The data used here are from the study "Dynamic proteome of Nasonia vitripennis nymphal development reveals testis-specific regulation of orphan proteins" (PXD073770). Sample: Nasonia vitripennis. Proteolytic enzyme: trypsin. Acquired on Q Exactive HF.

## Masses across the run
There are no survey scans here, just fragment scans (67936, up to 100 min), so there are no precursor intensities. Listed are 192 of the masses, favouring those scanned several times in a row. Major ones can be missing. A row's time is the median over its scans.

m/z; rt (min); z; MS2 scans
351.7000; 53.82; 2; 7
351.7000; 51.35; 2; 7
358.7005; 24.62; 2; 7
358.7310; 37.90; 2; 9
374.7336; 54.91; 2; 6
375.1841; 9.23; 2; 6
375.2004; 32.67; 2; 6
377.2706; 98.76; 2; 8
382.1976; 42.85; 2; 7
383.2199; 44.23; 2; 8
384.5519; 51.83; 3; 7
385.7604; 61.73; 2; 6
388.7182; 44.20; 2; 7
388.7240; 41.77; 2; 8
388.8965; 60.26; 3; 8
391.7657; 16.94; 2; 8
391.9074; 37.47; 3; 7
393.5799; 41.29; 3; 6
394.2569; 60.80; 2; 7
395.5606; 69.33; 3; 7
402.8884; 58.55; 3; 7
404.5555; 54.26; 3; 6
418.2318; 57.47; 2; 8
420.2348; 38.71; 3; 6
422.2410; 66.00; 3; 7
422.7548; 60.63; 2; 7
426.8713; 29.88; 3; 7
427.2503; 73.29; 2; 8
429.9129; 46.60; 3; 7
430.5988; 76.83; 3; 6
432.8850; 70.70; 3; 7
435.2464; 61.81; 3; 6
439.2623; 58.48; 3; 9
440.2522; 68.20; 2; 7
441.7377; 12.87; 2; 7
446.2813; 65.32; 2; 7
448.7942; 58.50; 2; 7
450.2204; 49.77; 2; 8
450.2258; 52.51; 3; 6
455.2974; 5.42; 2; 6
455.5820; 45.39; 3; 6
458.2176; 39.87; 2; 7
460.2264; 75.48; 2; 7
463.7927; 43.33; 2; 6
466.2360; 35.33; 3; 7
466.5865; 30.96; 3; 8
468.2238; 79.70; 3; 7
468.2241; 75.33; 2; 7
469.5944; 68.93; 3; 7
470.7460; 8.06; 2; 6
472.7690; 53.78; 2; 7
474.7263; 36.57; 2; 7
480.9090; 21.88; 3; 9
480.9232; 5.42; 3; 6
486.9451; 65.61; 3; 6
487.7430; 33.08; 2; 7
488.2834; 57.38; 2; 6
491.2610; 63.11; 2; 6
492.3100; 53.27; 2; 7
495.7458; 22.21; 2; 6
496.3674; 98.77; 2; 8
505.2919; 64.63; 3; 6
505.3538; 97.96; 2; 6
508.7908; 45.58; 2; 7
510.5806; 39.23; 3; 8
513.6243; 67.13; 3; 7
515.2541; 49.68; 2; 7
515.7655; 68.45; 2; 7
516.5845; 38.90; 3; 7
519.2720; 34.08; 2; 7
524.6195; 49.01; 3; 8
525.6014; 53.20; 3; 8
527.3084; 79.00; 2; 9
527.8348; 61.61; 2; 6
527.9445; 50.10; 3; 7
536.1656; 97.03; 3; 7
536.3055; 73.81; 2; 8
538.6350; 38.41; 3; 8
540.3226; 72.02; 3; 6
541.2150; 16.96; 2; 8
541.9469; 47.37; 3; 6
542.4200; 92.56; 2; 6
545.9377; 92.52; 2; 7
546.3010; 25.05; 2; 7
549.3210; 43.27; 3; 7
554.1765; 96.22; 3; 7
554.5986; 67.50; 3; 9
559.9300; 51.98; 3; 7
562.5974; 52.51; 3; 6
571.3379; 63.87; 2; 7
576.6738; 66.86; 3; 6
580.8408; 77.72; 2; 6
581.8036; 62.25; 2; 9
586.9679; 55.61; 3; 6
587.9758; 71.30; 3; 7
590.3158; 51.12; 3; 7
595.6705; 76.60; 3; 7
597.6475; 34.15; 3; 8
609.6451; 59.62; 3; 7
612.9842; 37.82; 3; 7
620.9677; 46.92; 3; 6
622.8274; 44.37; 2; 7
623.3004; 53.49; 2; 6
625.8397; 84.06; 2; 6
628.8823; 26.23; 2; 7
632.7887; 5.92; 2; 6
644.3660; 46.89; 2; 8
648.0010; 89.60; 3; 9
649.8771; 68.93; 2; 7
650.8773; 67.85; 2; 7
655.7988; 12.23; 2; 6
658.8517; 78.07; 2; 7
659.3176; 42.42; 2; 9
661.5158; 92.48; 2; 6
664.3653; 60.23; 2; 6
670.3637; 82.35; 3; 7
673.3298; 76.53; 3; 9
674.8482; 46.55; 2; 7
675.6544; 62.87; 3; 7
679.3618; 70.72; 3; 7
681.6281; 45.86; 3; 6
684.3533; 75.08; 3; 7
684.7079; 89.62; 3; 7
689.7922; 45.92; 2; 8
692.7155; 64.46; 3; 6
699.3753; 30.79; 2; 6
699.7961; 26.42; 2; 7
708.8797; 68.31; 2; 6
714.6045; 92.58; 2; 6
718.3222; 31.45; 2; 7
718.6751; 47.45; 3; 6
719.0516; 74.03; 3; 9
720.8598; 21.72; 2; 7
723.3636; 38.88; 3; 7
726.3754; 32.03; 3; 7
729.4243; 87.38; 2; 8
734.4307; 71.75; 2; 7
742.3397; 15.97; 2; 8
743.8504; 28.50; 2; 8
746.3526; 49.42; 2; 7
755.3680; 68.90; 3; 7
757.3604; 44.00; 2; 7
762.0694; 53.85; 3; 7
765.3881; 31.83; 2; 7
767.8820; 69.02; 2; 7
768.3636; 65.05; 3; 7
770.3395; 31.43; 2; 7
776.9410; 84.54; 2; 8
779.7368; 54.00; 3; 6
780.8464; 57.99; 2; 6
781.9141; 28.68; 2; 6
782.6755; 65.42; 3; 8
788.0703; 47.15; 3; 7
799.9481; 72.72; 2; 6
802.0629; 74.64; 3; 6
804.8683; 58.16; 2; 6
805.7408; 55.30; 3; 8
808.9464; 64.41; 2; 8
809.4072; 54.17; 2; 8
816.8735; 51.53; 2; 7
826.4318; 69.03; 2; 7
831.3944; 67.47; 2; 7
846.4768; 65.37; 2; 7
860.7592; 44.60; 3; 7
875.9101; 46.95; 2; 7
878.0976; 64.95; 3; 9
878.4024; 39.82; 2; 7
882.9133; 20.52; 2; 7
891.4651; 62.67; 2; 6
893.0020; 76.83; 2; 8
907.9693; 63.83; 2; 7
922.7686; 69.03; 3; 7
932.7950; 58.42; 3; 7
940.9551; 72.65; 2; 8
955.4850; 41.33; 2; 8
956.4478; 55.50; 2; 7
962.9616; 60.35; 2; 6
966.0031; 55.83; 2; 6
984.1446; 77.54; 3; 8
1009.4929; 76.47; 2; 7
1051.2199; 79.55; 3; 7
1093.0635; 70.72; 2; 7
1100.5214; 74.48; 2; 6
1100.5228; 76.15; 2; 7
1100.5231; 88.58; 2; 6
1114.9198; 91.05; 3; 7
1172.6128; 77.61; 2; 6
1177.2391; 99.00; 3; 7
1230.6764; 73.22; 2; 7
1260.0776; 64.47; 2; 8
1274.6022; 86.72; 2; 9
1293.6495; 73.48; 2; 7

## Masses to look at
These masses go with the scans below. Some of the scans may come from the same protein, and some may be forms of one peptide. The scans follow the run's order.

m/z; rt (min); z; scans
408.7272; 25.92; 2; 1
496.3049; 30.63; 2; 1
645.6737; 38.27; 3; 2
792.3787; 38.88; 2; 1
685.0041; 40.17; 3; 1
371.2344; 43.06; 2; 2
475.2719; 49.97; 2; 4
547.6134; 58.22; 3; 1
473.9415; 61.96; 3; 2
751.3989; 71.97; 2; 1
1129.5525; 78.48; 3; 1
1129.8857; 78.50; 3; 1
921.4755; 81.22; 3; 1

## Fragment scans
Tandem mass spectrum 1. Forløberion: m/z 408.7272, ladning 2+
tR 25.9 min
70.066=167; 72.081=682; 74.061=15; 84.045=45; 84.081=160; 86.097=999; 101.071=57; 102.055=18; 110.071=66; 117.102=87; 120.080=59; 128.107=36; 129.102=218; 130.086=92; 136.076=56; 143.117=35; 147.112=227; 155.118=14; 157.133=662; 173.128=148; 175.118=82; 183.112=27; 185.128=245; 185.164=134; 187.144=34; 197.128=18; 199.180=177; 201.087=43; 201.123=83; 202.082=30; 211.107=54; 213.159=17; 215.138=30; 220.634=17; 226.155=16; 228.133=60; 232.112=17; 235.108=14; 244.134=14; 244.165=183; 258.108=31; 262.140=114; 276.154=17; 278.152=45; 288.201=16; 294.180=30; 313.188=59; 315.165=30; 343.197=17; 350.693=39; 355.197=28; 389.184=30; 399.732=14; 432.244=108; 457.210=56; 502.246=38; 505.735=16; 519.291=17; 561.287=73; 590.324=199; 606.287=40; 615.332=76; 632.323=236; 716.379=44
Annotated peaks:
147.11,y1
262.14,y2
432.24,y4
561.29,y5
632.32,y6
185.13,b2
129.10,y1-H2O
130.09,y1-NH3
157.13,a2
201.09,internal AE
258.11,internal AEG
84.05,Imm-E-H2O
84.08,Imm-K-NH3
86.10,Imm-L/I
102.06,Imm-E
Sequence: ALAEGLDK, 85%

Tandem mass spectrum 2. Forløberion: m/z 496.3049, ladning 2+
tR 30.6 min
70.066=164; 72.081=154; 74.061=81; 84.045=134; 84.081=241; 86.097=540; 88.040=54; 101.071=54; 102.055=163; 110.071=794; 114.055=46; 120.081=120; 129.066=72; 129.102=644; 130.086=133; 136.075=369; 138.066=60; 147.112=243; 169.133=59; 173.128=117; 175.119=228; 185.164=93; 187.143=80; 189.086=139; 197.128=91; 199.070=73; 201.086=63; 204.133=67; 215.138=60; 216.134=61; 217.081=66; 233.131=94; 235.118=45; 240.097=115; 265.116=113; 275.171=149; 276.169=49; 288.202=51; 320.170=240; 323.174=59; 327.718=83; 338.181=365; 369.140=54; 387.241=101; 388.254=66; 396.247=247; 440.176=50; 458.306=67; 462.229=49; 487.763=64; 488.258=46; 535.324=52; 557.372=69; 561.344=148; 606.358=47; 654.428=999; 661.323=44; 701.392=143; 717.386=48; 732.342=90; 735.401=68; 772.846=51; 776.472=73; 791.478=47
Annotated peaks:
175.12,y1
288.20,y2
458.31,y4
557.37,y5
654.43,y6
327.72,y6^2+
791.48,y7
396.25,y7^2+
338.18,b3
320.17,b3-H2O
173.13,a2
169.13,internal PV-CO
197.13,internal PV
235.12,internal HP
70.07,Imm-P
72.08,Imm-V
86.10,Imm-L/I
110.07,Imm-H
Sequence: SLHPVAVIR, 99%

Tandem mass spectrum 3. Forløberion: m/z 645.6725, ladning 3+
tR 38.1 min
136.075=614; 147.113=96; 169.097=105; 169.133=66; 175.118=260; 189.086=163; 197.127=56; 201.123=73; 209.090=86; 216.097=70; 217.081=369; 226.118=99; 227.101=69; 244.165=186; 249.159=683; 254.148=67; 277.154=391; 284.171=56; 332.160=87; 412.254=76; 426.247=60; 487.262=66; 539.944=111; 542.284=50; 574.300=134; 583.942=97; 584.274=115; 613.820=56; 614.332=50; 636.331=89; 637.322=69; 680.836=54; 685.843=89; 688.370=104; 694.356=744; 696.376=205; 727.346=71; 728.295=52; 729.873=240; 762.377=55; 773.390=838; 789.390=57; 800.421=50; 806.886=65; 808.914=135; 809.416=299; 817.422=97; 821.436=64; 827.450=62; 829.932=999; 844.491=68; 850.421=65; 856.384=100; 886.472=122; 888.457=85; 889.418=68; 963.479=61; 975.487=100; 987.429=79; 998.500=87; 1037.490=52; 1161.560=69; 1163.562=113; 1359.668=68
Annotated peaks:
175.12,y1
696.38,y6
1037.49,y9
694.36,y12^2+
729.87,y13^2+
773.39,y14^2+
829.93,y15^2+
886.47,y16^2+
277.15,b2
685.84,y12-NH3^2+
249.16,a2
169.10,internal AP
169.13,internal PV-CO
189.09,internal ST
197.13,internal PV
201.12,internal LS
209.09,internal PE-H2O
227.10,internal PE
136.08,Imm-Y
Sequence: YLLSAPPRPEDSTHPVR, 99%

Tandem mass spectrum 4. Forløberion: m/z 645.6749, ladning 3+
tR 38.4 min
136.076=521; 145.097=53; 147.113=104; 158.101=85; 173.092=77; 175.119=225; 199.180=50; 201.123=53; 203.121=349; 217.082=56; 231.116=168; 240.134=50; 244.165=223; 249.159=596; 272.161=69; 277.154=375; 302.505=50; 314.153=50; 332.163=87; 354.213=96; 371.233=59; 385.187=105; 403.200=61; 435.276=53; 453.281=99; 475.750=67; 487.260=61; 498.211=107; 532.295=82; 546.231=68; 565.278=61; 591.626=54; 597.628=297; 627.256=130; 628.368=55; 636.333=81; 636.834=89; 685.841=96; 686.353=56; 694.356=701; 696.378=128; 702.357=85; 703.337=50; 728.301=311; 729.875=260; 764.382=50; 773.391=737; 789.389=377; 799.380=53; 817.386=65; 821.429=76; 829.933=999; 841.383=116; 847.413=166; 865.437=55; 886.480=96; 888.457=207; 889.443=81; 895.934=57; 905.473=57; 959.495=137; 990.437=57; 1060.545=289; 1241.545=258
The same precursor as scan 3 and at about the same time. The peaks in common include that scan's b2, y1, y6, y12^2+, y13^2+, y14^2+, y15^2+ and y16^2+.
Annotated peaks:
175.12,y1
696.38,y6
694.36,y12^2+
729.88,y13^2+
773.39,y14^2+
829.93,y15^2+
886.48,y16^2+
277.15,b2
354.21,y3-NH3
685.84,y12-NH3^2+
764.38,y14-H2O^2+
249.16,a2
201.12,internal LS
272.16,internal LSA
136.08,Imm-Y
Sequence: YLLSAPPRPEDSTHPVR, 99%
Probably mixed in: GSPPAGKVPSSELTEYC(+57.02)R (3+, m/z 645.65): y3 498.21, y4 627.26, y5 728.30, y6 841.38, y10 1241.55

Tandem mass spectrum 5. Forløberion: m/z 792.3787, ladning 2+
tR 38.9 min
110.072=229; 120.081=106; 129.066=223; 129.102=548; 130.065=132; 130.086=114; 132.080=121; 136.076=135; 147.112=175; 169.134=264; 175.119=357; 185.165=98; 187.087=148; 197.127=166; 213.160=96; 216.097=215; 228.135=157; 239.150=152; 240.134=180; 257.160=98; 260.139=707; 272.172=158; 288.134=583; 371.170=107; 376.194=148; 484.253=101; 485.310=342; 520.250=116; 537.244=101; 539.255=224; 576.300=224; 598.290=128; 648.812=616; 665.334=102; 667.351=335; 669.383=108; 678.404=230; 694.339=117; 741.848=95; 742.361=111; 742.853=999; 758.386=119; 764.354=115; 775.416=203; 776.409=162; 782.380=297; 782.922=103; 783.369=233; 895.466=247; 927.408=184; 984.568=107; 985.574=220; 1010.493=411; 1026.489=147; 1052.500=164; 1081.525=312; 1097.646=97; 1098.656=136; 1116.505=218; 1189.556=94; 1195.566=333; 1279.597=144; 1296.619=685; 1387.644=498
Annotated peaks:
175.12,y1
376.19,y3
539.26,y4
667.35,y5
782.38,y6
895.47,y7
1010.49,y8
1081.53,y9
1195.57,y10
598.29,y10^2+
1296.62,y11
648.81,y11^2+
741.85,y12^2+
288.13,b2
1279.60,y11-NH3
371.17,b3-H2O
260.14,a2
783.37,precursor-H2O^2+
216.10,internal TN
136.08,Imm-Y
Sequence: TWTNADIDKYSNR, 99%

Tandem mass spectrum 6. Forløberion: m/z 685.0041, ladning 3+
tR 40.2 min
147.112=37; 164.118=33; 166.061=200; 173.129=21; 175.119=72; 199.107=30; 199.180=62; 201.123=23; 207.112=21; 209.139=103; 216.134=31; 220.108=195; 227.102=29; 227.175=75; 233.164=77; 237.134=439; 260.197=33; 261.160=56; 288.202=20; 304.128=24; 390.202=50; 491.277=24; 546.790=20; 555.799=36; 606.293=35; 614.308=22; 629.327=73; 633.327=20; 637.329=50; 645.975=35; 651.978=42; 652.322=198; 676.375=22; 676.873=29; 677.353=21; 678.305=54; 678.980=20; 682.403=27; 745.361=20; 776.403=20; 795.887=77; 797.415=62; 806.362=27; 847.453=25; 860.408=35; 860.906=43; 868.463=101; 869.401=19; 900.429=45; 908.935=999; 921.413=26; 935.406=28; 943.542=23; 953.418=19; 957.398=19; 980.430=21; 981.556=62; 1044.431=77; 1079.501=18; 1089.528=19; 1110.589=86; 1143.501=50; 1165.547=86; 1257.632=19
Annotated peaks:
175.12,y1
288.20,y2
652.32,y5
637.33,y11^2+
745.36,y13^2+
795.89,y14^2+
860.41,y15^2+
908.94,y16^2+
606.29,y16^3+
651.98,y17^3+
237.13,b2
900.43,y16-NH3^2+
209.14,a2
199.11,internal PE-CO
227.10,internal PE
860.91,y15^2+ 13C
Sequence: VHPETSEPVRGPDGFC(+57.02)IR, 99%

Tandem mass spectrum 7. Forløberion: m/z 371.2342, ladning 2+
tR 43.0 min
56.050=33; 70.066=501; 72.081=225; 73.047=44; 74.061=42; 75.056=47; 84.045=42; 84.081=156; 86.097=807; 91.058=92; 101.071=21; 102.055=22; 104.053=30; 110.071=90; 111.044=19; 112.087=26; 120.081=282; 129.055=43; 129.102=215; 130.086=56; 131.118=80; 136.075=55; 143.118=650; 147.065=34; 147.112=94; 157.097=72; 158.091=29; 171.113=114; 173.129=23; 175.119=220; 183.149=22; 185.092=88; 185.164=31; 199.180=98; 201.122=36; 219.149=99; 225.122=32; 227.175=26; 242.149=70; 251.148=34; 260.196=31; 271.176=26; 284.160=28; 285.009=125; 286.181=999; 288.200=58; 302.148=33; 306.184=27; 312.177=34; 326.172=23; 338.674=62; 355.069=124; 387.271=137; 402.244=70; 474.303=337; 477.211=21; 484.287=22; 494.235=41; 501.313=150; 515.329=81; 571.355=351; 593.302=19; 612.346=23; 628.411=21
Annotated peaks:
175.12,y1
288.20,y2
387.27,y3
474.30,y4
571.36,y5
286.18,y5^2+
171.11,b2
158.09,y1-NH3
271.18,y2-NH3
143.12,a2
157.10,internal PS-CO
185.09,internal PS
284.16,internal PSV
70.07,Imm-P
72.08,Imm-V
86.10,Imm-L/I
112.09,Imm-R-NH3
Sequence: GIPSVLR, 80%

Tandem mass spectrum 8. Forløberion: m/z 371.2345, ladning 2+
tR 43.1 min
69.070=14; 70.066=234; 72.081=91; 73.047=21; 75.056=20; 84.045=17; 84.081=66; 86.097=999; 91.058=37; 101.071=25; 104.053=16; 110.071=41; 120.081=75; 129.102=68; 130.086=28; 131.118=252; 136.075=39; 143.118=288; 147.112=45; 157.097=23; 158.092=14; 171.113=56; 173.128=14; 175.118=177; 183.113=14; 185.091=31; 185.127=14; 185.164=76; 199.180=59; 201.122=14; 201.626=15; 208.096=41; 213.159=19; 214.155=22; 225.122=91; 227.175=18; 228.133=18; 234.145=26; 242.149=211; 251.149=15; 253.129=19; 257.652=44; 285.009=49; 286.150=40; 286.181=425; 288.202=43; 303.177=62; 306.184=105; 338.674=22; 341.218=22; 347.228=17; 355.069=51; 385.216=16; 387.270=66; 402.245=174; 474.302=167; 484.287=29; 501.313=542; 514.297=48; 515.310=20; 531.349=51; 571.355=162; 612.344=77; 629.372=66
Annotated peaks:
175.12,y1
288.20,y2
387.27,y3
474.30,y4
571.36,y5
286.18,y5^2+
171.11,b2
158.09,y1-NH3
143.12,a2
157.10,internal PS-CO
185.09,internal PS
185.16,internal VL-CO
213.16,internal VL
70.07,Imm-P
72.08,Imm-V
86.10,Imm-L/I
Sequence: GIPSVLR, 75%

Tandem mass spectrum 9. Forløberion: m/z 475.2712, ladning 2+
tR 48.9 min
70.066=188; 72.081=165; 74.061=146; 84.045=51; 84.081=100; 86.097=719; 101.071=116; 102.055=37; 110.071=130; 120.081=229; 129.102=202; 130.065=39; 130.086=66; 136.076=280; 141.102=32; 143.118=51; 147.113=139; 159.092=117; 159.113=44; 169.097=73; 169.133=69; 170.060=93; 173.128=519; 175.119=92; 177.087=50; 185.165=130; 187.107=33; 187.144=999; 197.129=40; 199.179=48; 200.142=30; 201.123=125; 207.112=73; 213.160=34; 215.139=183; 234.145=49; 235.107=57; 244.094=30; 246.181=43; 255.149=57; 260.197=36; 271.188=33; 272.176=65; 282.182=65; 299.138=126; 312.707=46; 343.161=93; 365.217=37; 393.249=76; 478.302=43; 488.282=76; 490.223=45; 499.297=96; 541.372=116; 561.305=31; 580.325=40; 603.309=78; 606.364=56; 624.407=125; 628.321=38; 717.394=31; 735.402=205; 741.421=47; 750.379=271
Annotated peaks:
147.11,y1
246.18,y2
393.25,y3
606.36,y5
735.40,y6
215.14,b2
129.10,y1-H2O
130.09,y1-NH3
717.39,y6-H2O
197.13,b2-H2O
74.06,a1
187.14,a2
244.09,internal EN
343.16,internal ENV
72.08,Imm-V
84.05,Imm-E-H2O
84.08,Imm-K-NH3
86.10,Imm-L/I
102.06,Imm-E
120.08,Imm-F
Sequence: TIENVFVK, 99%

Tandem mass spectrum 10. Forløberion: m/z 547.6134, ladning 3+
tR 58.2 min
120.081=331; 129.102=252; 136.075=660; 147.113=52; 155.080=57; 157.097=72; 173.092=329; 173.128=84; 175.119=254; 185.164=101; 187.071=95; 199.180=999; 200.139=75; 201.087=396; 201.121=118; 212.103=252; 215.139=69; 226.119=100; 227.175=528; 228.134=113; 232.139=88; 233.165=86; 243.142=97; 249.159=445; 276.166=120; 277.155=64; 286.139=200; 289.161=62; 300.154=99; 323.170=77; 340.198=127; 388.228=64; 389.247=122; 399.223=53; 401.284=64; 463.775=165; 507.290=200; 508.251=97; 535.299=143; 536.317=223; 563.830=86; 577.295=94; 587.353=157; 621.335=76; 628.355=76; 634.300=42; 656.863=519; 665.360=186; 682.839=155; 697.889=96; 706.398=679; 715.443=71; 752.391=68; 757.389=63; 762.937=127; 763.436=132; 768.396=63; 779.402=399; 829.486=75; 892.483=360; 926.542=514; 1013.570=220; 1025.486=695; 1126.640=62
Annotated peaks:
175.12,y1
232.14,y2
508.25,y4
621.34,y5
768.40,y6
1025.49,y8
577.30,y9^2+
682.84,y11^2+
277.16,b2
249.16,a2
340.20,internal PNK
120.08,Imm-F
136.08,Imm-Y
Sequence: LYPNKPC(+57.02)FIFEGR, 99%
Probably mixed in: LLVGELSPNKGELIR (3+, m/z 546.66): b2 227.18, y3 401.28, y5 587.35, y6 715.44, y7 829.49, y8 926.54, y9 1013.57

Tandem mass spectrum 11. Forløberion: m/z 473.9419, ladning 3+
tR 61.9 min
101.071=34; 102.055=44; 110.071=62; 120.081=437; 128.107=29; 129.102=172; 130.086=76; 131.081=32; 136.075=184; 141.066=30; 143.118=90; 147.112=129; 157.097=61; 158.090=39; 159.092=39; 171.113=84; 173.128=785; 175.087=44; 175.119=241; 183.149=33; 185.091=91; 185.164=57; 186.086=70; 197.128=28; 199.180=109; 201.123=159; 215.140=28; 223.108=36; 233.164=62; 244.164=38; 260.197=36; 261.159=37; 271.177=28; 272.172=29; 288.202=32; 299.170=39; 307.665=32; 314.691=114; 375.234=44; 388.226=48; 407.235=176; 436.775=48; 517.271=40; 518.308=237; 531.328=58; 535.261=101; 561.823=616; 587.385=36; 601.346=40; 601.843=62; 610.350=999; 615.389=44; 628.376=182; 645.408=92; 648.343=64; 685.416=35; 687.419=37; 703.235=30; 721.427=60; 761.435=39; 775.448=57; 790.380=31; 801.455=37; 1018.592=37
Annotated peaks:
175.12,y1
288.20,y2
645.41,y5
436.78,y7^2+
518.31,y8^2+
561.82,y9^2+
610.35,y10^2+
407.24,y10^3+
201.12,b2
158.09,y1-NH3
271.18,y2-NH3
531.33,y4-NH3
628.38,y5-NH3
314.69,y5-NH3^2+
601.35,y10-H2O^2+
173.13,a2
157.10,internal PS-CO
185.09,internal PS
233.16,internal IF-CO
261.16,internal IF
120.08,Imm-F
136.08,Imm-Y
Sequence: SLPSYARPIFLR, 99%

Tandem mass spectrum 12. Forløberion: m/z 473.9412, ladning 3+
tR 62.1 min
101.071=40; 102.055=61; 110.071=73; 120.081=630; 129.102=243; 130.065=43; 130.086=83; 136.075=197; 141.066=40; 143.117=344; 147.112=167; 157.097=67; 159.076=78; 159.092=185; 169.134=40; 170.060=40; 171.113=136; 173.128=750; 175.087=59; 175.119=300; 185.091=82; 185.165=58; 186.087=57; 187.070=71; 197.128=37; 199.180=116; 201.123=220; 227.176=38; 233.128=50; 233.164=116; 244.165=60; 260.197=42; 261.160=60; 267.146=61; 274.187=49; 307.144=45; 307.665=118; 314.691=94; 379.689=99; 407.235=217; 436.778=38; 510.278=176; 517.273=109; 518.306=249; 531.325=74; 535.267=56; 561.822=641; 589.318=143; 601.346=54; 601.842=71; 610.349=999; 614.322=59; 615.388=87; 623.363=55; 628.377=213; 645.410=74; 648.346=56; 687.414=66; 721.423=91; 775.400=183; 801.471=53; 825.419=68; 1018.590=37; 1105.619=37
Same precursor as scan 11 and at about the same time. Recurring here: that scan's b2, y1, y5, y7^2+, y8^2+, y9^2+, y10^2+ and y10^3+.
Annotated peaks:
175.12,y1
645.41,y5
436.78,y7^2+
518.31,y8^2+
561.82,y9^2+
610.35,y10^2+
407.24,y10^3+
201.12,b2
775.40,b7
623.36,b11^2+
531.33,y4-NH3
628.38,y5-NH3
314.69,y5-NH3^2+
1018.59,y8-NH3
1105.62,y9-NH3
601.35,y10-H2O^2+
601.84,y10-NH3^2+
379.69,b7-NH3^2+
173.13,a2
157.10,internal PS-CO
185.09,internal PS
233.16,internal IF-CO
261.16,internal IF
120.08,Imm-F
136.08,Imm-Y
Sequence: SLPSYARPIFLR, 99%

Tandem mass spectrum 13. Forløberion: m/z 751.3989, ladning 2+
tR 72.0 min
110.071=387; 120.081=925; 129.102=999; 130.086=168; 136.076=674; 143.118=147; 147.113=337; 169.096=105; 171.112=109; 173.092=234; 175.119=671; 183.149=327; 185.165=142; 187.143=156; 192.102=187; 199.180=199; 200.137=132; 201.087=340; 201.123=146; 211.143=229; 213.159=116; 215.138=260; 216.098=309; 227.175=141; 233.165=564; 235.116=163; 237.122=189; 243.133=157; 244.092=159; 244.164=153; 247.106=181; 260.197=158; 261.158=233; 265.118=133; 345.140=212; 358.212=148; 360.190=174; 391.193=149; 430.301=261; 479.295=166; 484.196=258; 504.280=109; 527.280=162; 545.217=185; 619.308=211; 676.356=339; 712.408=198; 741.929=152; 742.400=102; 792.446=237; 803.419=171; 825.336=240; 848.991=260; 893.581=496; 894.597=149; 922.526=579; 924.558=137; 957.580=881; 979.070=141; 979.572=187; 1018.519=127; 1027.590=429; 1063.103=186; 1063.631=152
Annotated peaks:
147.11,y1
260.20,y2
430.30,y4
957.58,y9
479.30,y9^2+
201.09,b2
545.22,b5
129.10,y1-H2O
130.09,y1-NH3
893.58,y9-CH4SO
173.09,a2
742.40,precursor-H2O^2+
Sequence: AETNEPGM(+15.99)LIGLIK, 90%

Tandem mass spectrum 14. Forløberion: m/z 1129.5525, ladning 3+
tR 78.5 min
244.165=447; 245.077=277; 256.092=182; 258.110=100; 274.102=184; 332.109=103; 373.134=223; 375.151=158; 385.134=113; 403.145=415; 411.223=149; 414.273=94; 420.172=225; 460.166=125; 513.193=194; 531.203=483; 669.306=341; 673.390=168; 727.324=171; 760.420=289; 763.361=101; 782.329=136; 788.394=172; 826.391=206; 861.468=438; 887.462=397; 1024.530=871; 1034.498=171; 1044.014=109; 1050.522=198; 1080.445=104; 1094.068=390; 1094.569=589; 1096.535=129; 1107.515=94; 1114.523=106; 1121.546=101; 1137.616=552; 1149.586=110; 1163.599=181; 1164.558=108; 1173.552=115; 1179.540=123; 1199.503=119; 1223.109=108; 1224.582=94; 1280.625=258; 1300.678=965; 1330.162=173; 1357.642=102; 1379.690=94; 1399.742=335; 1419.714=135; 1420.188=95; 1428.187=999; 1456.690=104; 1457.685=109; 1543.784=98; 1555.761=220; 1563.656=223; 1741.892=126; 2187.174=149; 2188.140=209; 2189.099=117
Annotated peaks:
244.17,y2
414.27,y4
673.39,y7
760.42,y8
861.47,y9
1024.53,y10
1137.62,y11
1300.68,y12
1399.74,y13
1741.89,y16
1094.07,y20^2+
1223.11,y22^2+
1280.63,y23^2+
1330.16,y24^2+
1379.69,y25^2+
274.10,b3
403.15,b4
531.20,b5
727.32,b7
826.39,b8
1199.50,b11
1149.59,y21-H2O^2+
1419.71,y26-NH3^2+
256.09,b3-H2O
385.13,b4-H2O
513.19,b5-H2O
375.15,a4
245.08,internal DE
258.11,internal EQ
332.11,internal SDE
373.13,internal DEQ
411.22,internal PVVD
460.17,internal SDEQ
669.31,internal PVVDEE
1094.57,y20^2+ 13C
Sequence: ASDEQPVVDEEPGYKDNLVYIYTSGTTGLPK picked at isotope +1, 99%

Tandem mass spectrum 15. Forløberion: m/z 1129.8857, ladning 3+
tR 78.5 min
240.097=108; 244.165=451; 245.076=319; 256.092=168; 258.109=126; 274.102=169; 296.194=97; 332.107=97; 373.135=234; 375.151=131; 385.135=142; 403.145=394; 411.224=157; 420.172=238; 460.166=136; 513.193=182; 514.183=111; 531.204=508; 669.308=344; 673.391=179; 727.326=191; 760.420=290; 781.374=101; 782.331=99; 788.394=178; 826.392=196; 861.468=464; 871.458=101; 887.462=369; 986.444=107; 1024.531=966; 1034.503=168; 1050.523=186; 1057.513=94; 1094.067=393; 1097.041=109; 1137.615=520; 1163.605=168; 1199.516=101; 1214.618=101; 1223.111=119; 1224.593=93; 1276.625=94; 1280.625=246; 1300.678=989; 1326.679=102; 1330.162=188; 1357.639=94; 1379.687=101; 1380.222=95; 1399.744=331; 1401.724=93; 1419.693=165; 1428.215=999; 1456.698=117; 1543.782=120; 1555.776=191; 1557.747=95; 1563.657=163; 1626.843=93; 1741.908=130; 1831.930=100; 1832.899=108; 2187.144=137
Annotated peaks:
244.17,y2
673.39,y7
760.42,y8
861.47,y9
1024.53,y10
1137.62,y11
1300.68,y12
1399.74,y13
1741.91,y16
871.46,y16^2+
2187.14,y20
1094.07,y20^2+
1223.11,y22^2+
1280.63,y23^2+
1330.16,y24^2+
1379.69,y25^2+
1428.22,y26^2+
274.10,b3
403.15,b4
531.20,b5
727.33,b7
826.39,b8
1199.52,b11
256.09,b3-H2O
385.14,b4-H2O
513.19,b5-H2O
514.18,b5-NH3
375.15,a4
240.10,internal EQ-H2O
245.08,internal DE
258.11,internal EQ
296.19,internal PVV
332.11,internal SDE
373.14,internal DEQ
411.22,internal PVVD
460.17,internal SDEQ
669.31,internal PVVDEE
Sequence: ASDEQPVVDEEPGYKDNLVYIYTSGTTGLPK picked at isotope +2, 99%

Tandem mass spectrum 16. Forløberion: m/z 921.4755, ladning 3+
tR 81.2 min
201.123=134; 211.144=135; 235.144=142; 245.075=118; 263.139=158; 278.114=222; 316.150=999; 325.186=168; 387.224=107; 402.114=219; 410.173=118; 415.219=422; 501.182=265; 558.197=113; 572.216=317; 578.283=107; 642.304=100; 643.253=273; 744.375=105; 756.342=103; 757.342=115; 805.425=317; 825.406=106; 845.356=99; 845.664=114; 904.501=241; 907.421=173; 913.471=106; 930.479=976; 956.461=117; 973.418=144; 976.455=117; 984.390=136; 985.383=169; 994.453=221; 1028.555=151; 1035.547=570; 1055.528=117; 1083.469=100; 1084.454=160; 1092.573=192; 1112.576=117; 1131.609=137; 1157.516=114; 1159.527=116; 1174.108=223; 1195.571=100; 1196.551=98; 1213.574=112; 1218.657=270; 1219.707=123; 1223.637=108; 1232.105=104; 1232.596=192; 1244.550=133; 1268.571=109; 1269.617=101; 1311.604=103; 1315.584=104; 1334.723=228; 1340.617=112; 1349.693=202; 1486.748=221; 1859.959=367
Annotated peaks:
805.43,y8
904.50,y9
1131.61,y12
1218.66,y13
1349.69,y14
1486.75,y15
825.41,y16^2+
1859.96,y18
930.48,y18^2+
1035.55,y20^2+
1092.57,y21^2+
1174.11,y22^2+
1223.64,y23^2+
316.15,b3
415.22,b4
578.28,b5
387.22,a4
211.14,internal PI
235.14,internal VY-CO
263.14,internal VY
278.11,internal YN
325.19,internal NPI
642.30,internal PLYHM
Sequence: SDIVYNPIPLYHMSGGIVGTGC(+57.02)ALVK picked at isotope +1, 90%

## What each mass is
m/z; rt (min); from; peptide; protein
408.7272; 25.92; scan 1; ALAEGLDK; Very long-chain fatty acid transport protein (A0A7M7TCC7)
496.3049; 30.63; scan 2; SLHPVAVIR; Very long-chain fatty acid transport protein (A0A7M7TCC7)
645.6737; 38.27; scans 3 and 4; YLLSAPPRPEDSTHPVR; Very long-chain fatty acid transport protein (A0A7M7TCC7)
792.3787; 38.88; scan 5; TWTNADIDKYSNR; Very long-chain fatty acid transport protein (A0A7M7TCC7)
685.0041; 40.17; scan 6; VHPETSEPVRGPDGFC(+57.02)IR; Very long-chain fatty acid transport protein (A0A7M7TCC7)
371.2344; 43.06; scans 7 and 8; GIPSVLR (uncertain); Very long-chain fatty acid transport protein (A0A7M7TCC7), if the peptide is right
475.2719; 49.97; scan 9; TIENVFVK; Very long-chain fatty acid transport protein (A0A7M7TCC7)
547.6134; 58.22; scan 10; LYPNKPC(+57.02)FIFEGR; Very long-chain fatty acid transport protein (A0A7M7TCC7)
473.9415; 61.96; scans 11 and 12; SLPSYARPIFLR; Very long-chain fatty acid transport protein (A0A7M7TCC7)
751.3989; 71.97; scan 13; AETNEPGM(+15.99)LIGLIK; Very long-chain fatty acid transport protein (A0A7M7TCC7)
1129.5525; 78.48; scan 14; ASDEQPVVDEEPGYKDNLVYIYTSGTTGLPK picked at isotope +1; Very long-chain fatty acid transport protein (A0A7M7TCC7)
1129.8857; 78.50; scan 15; ASDEQPVVDEEPGYKDNLVYIYTSGTTGLPK picked at isotope +2; Very long-chain fatty acid transport protein (A0A7M7TCC7)
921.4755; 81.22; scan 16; SDIVYNPIPLYHMSGGIVGTGC(+57.02)ALVK picked at isotope +1; Very long-chain fatty acid transport protein (A0A7M7TCC7)

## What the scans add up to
- Scans 1, 2, 3, 4, 5, 6, 9, 10, 11, 12, 13, 14, 15 and 16: 11 peptides of Very long-chain fatty acid transport protein (A0A7M7TCC7). These scans cover residues 95-120, 229-259, 285-310, 346-362, 419-459, 480-487 and 571-590 of its 649 residues. Scans 7 and 8 may belong here too.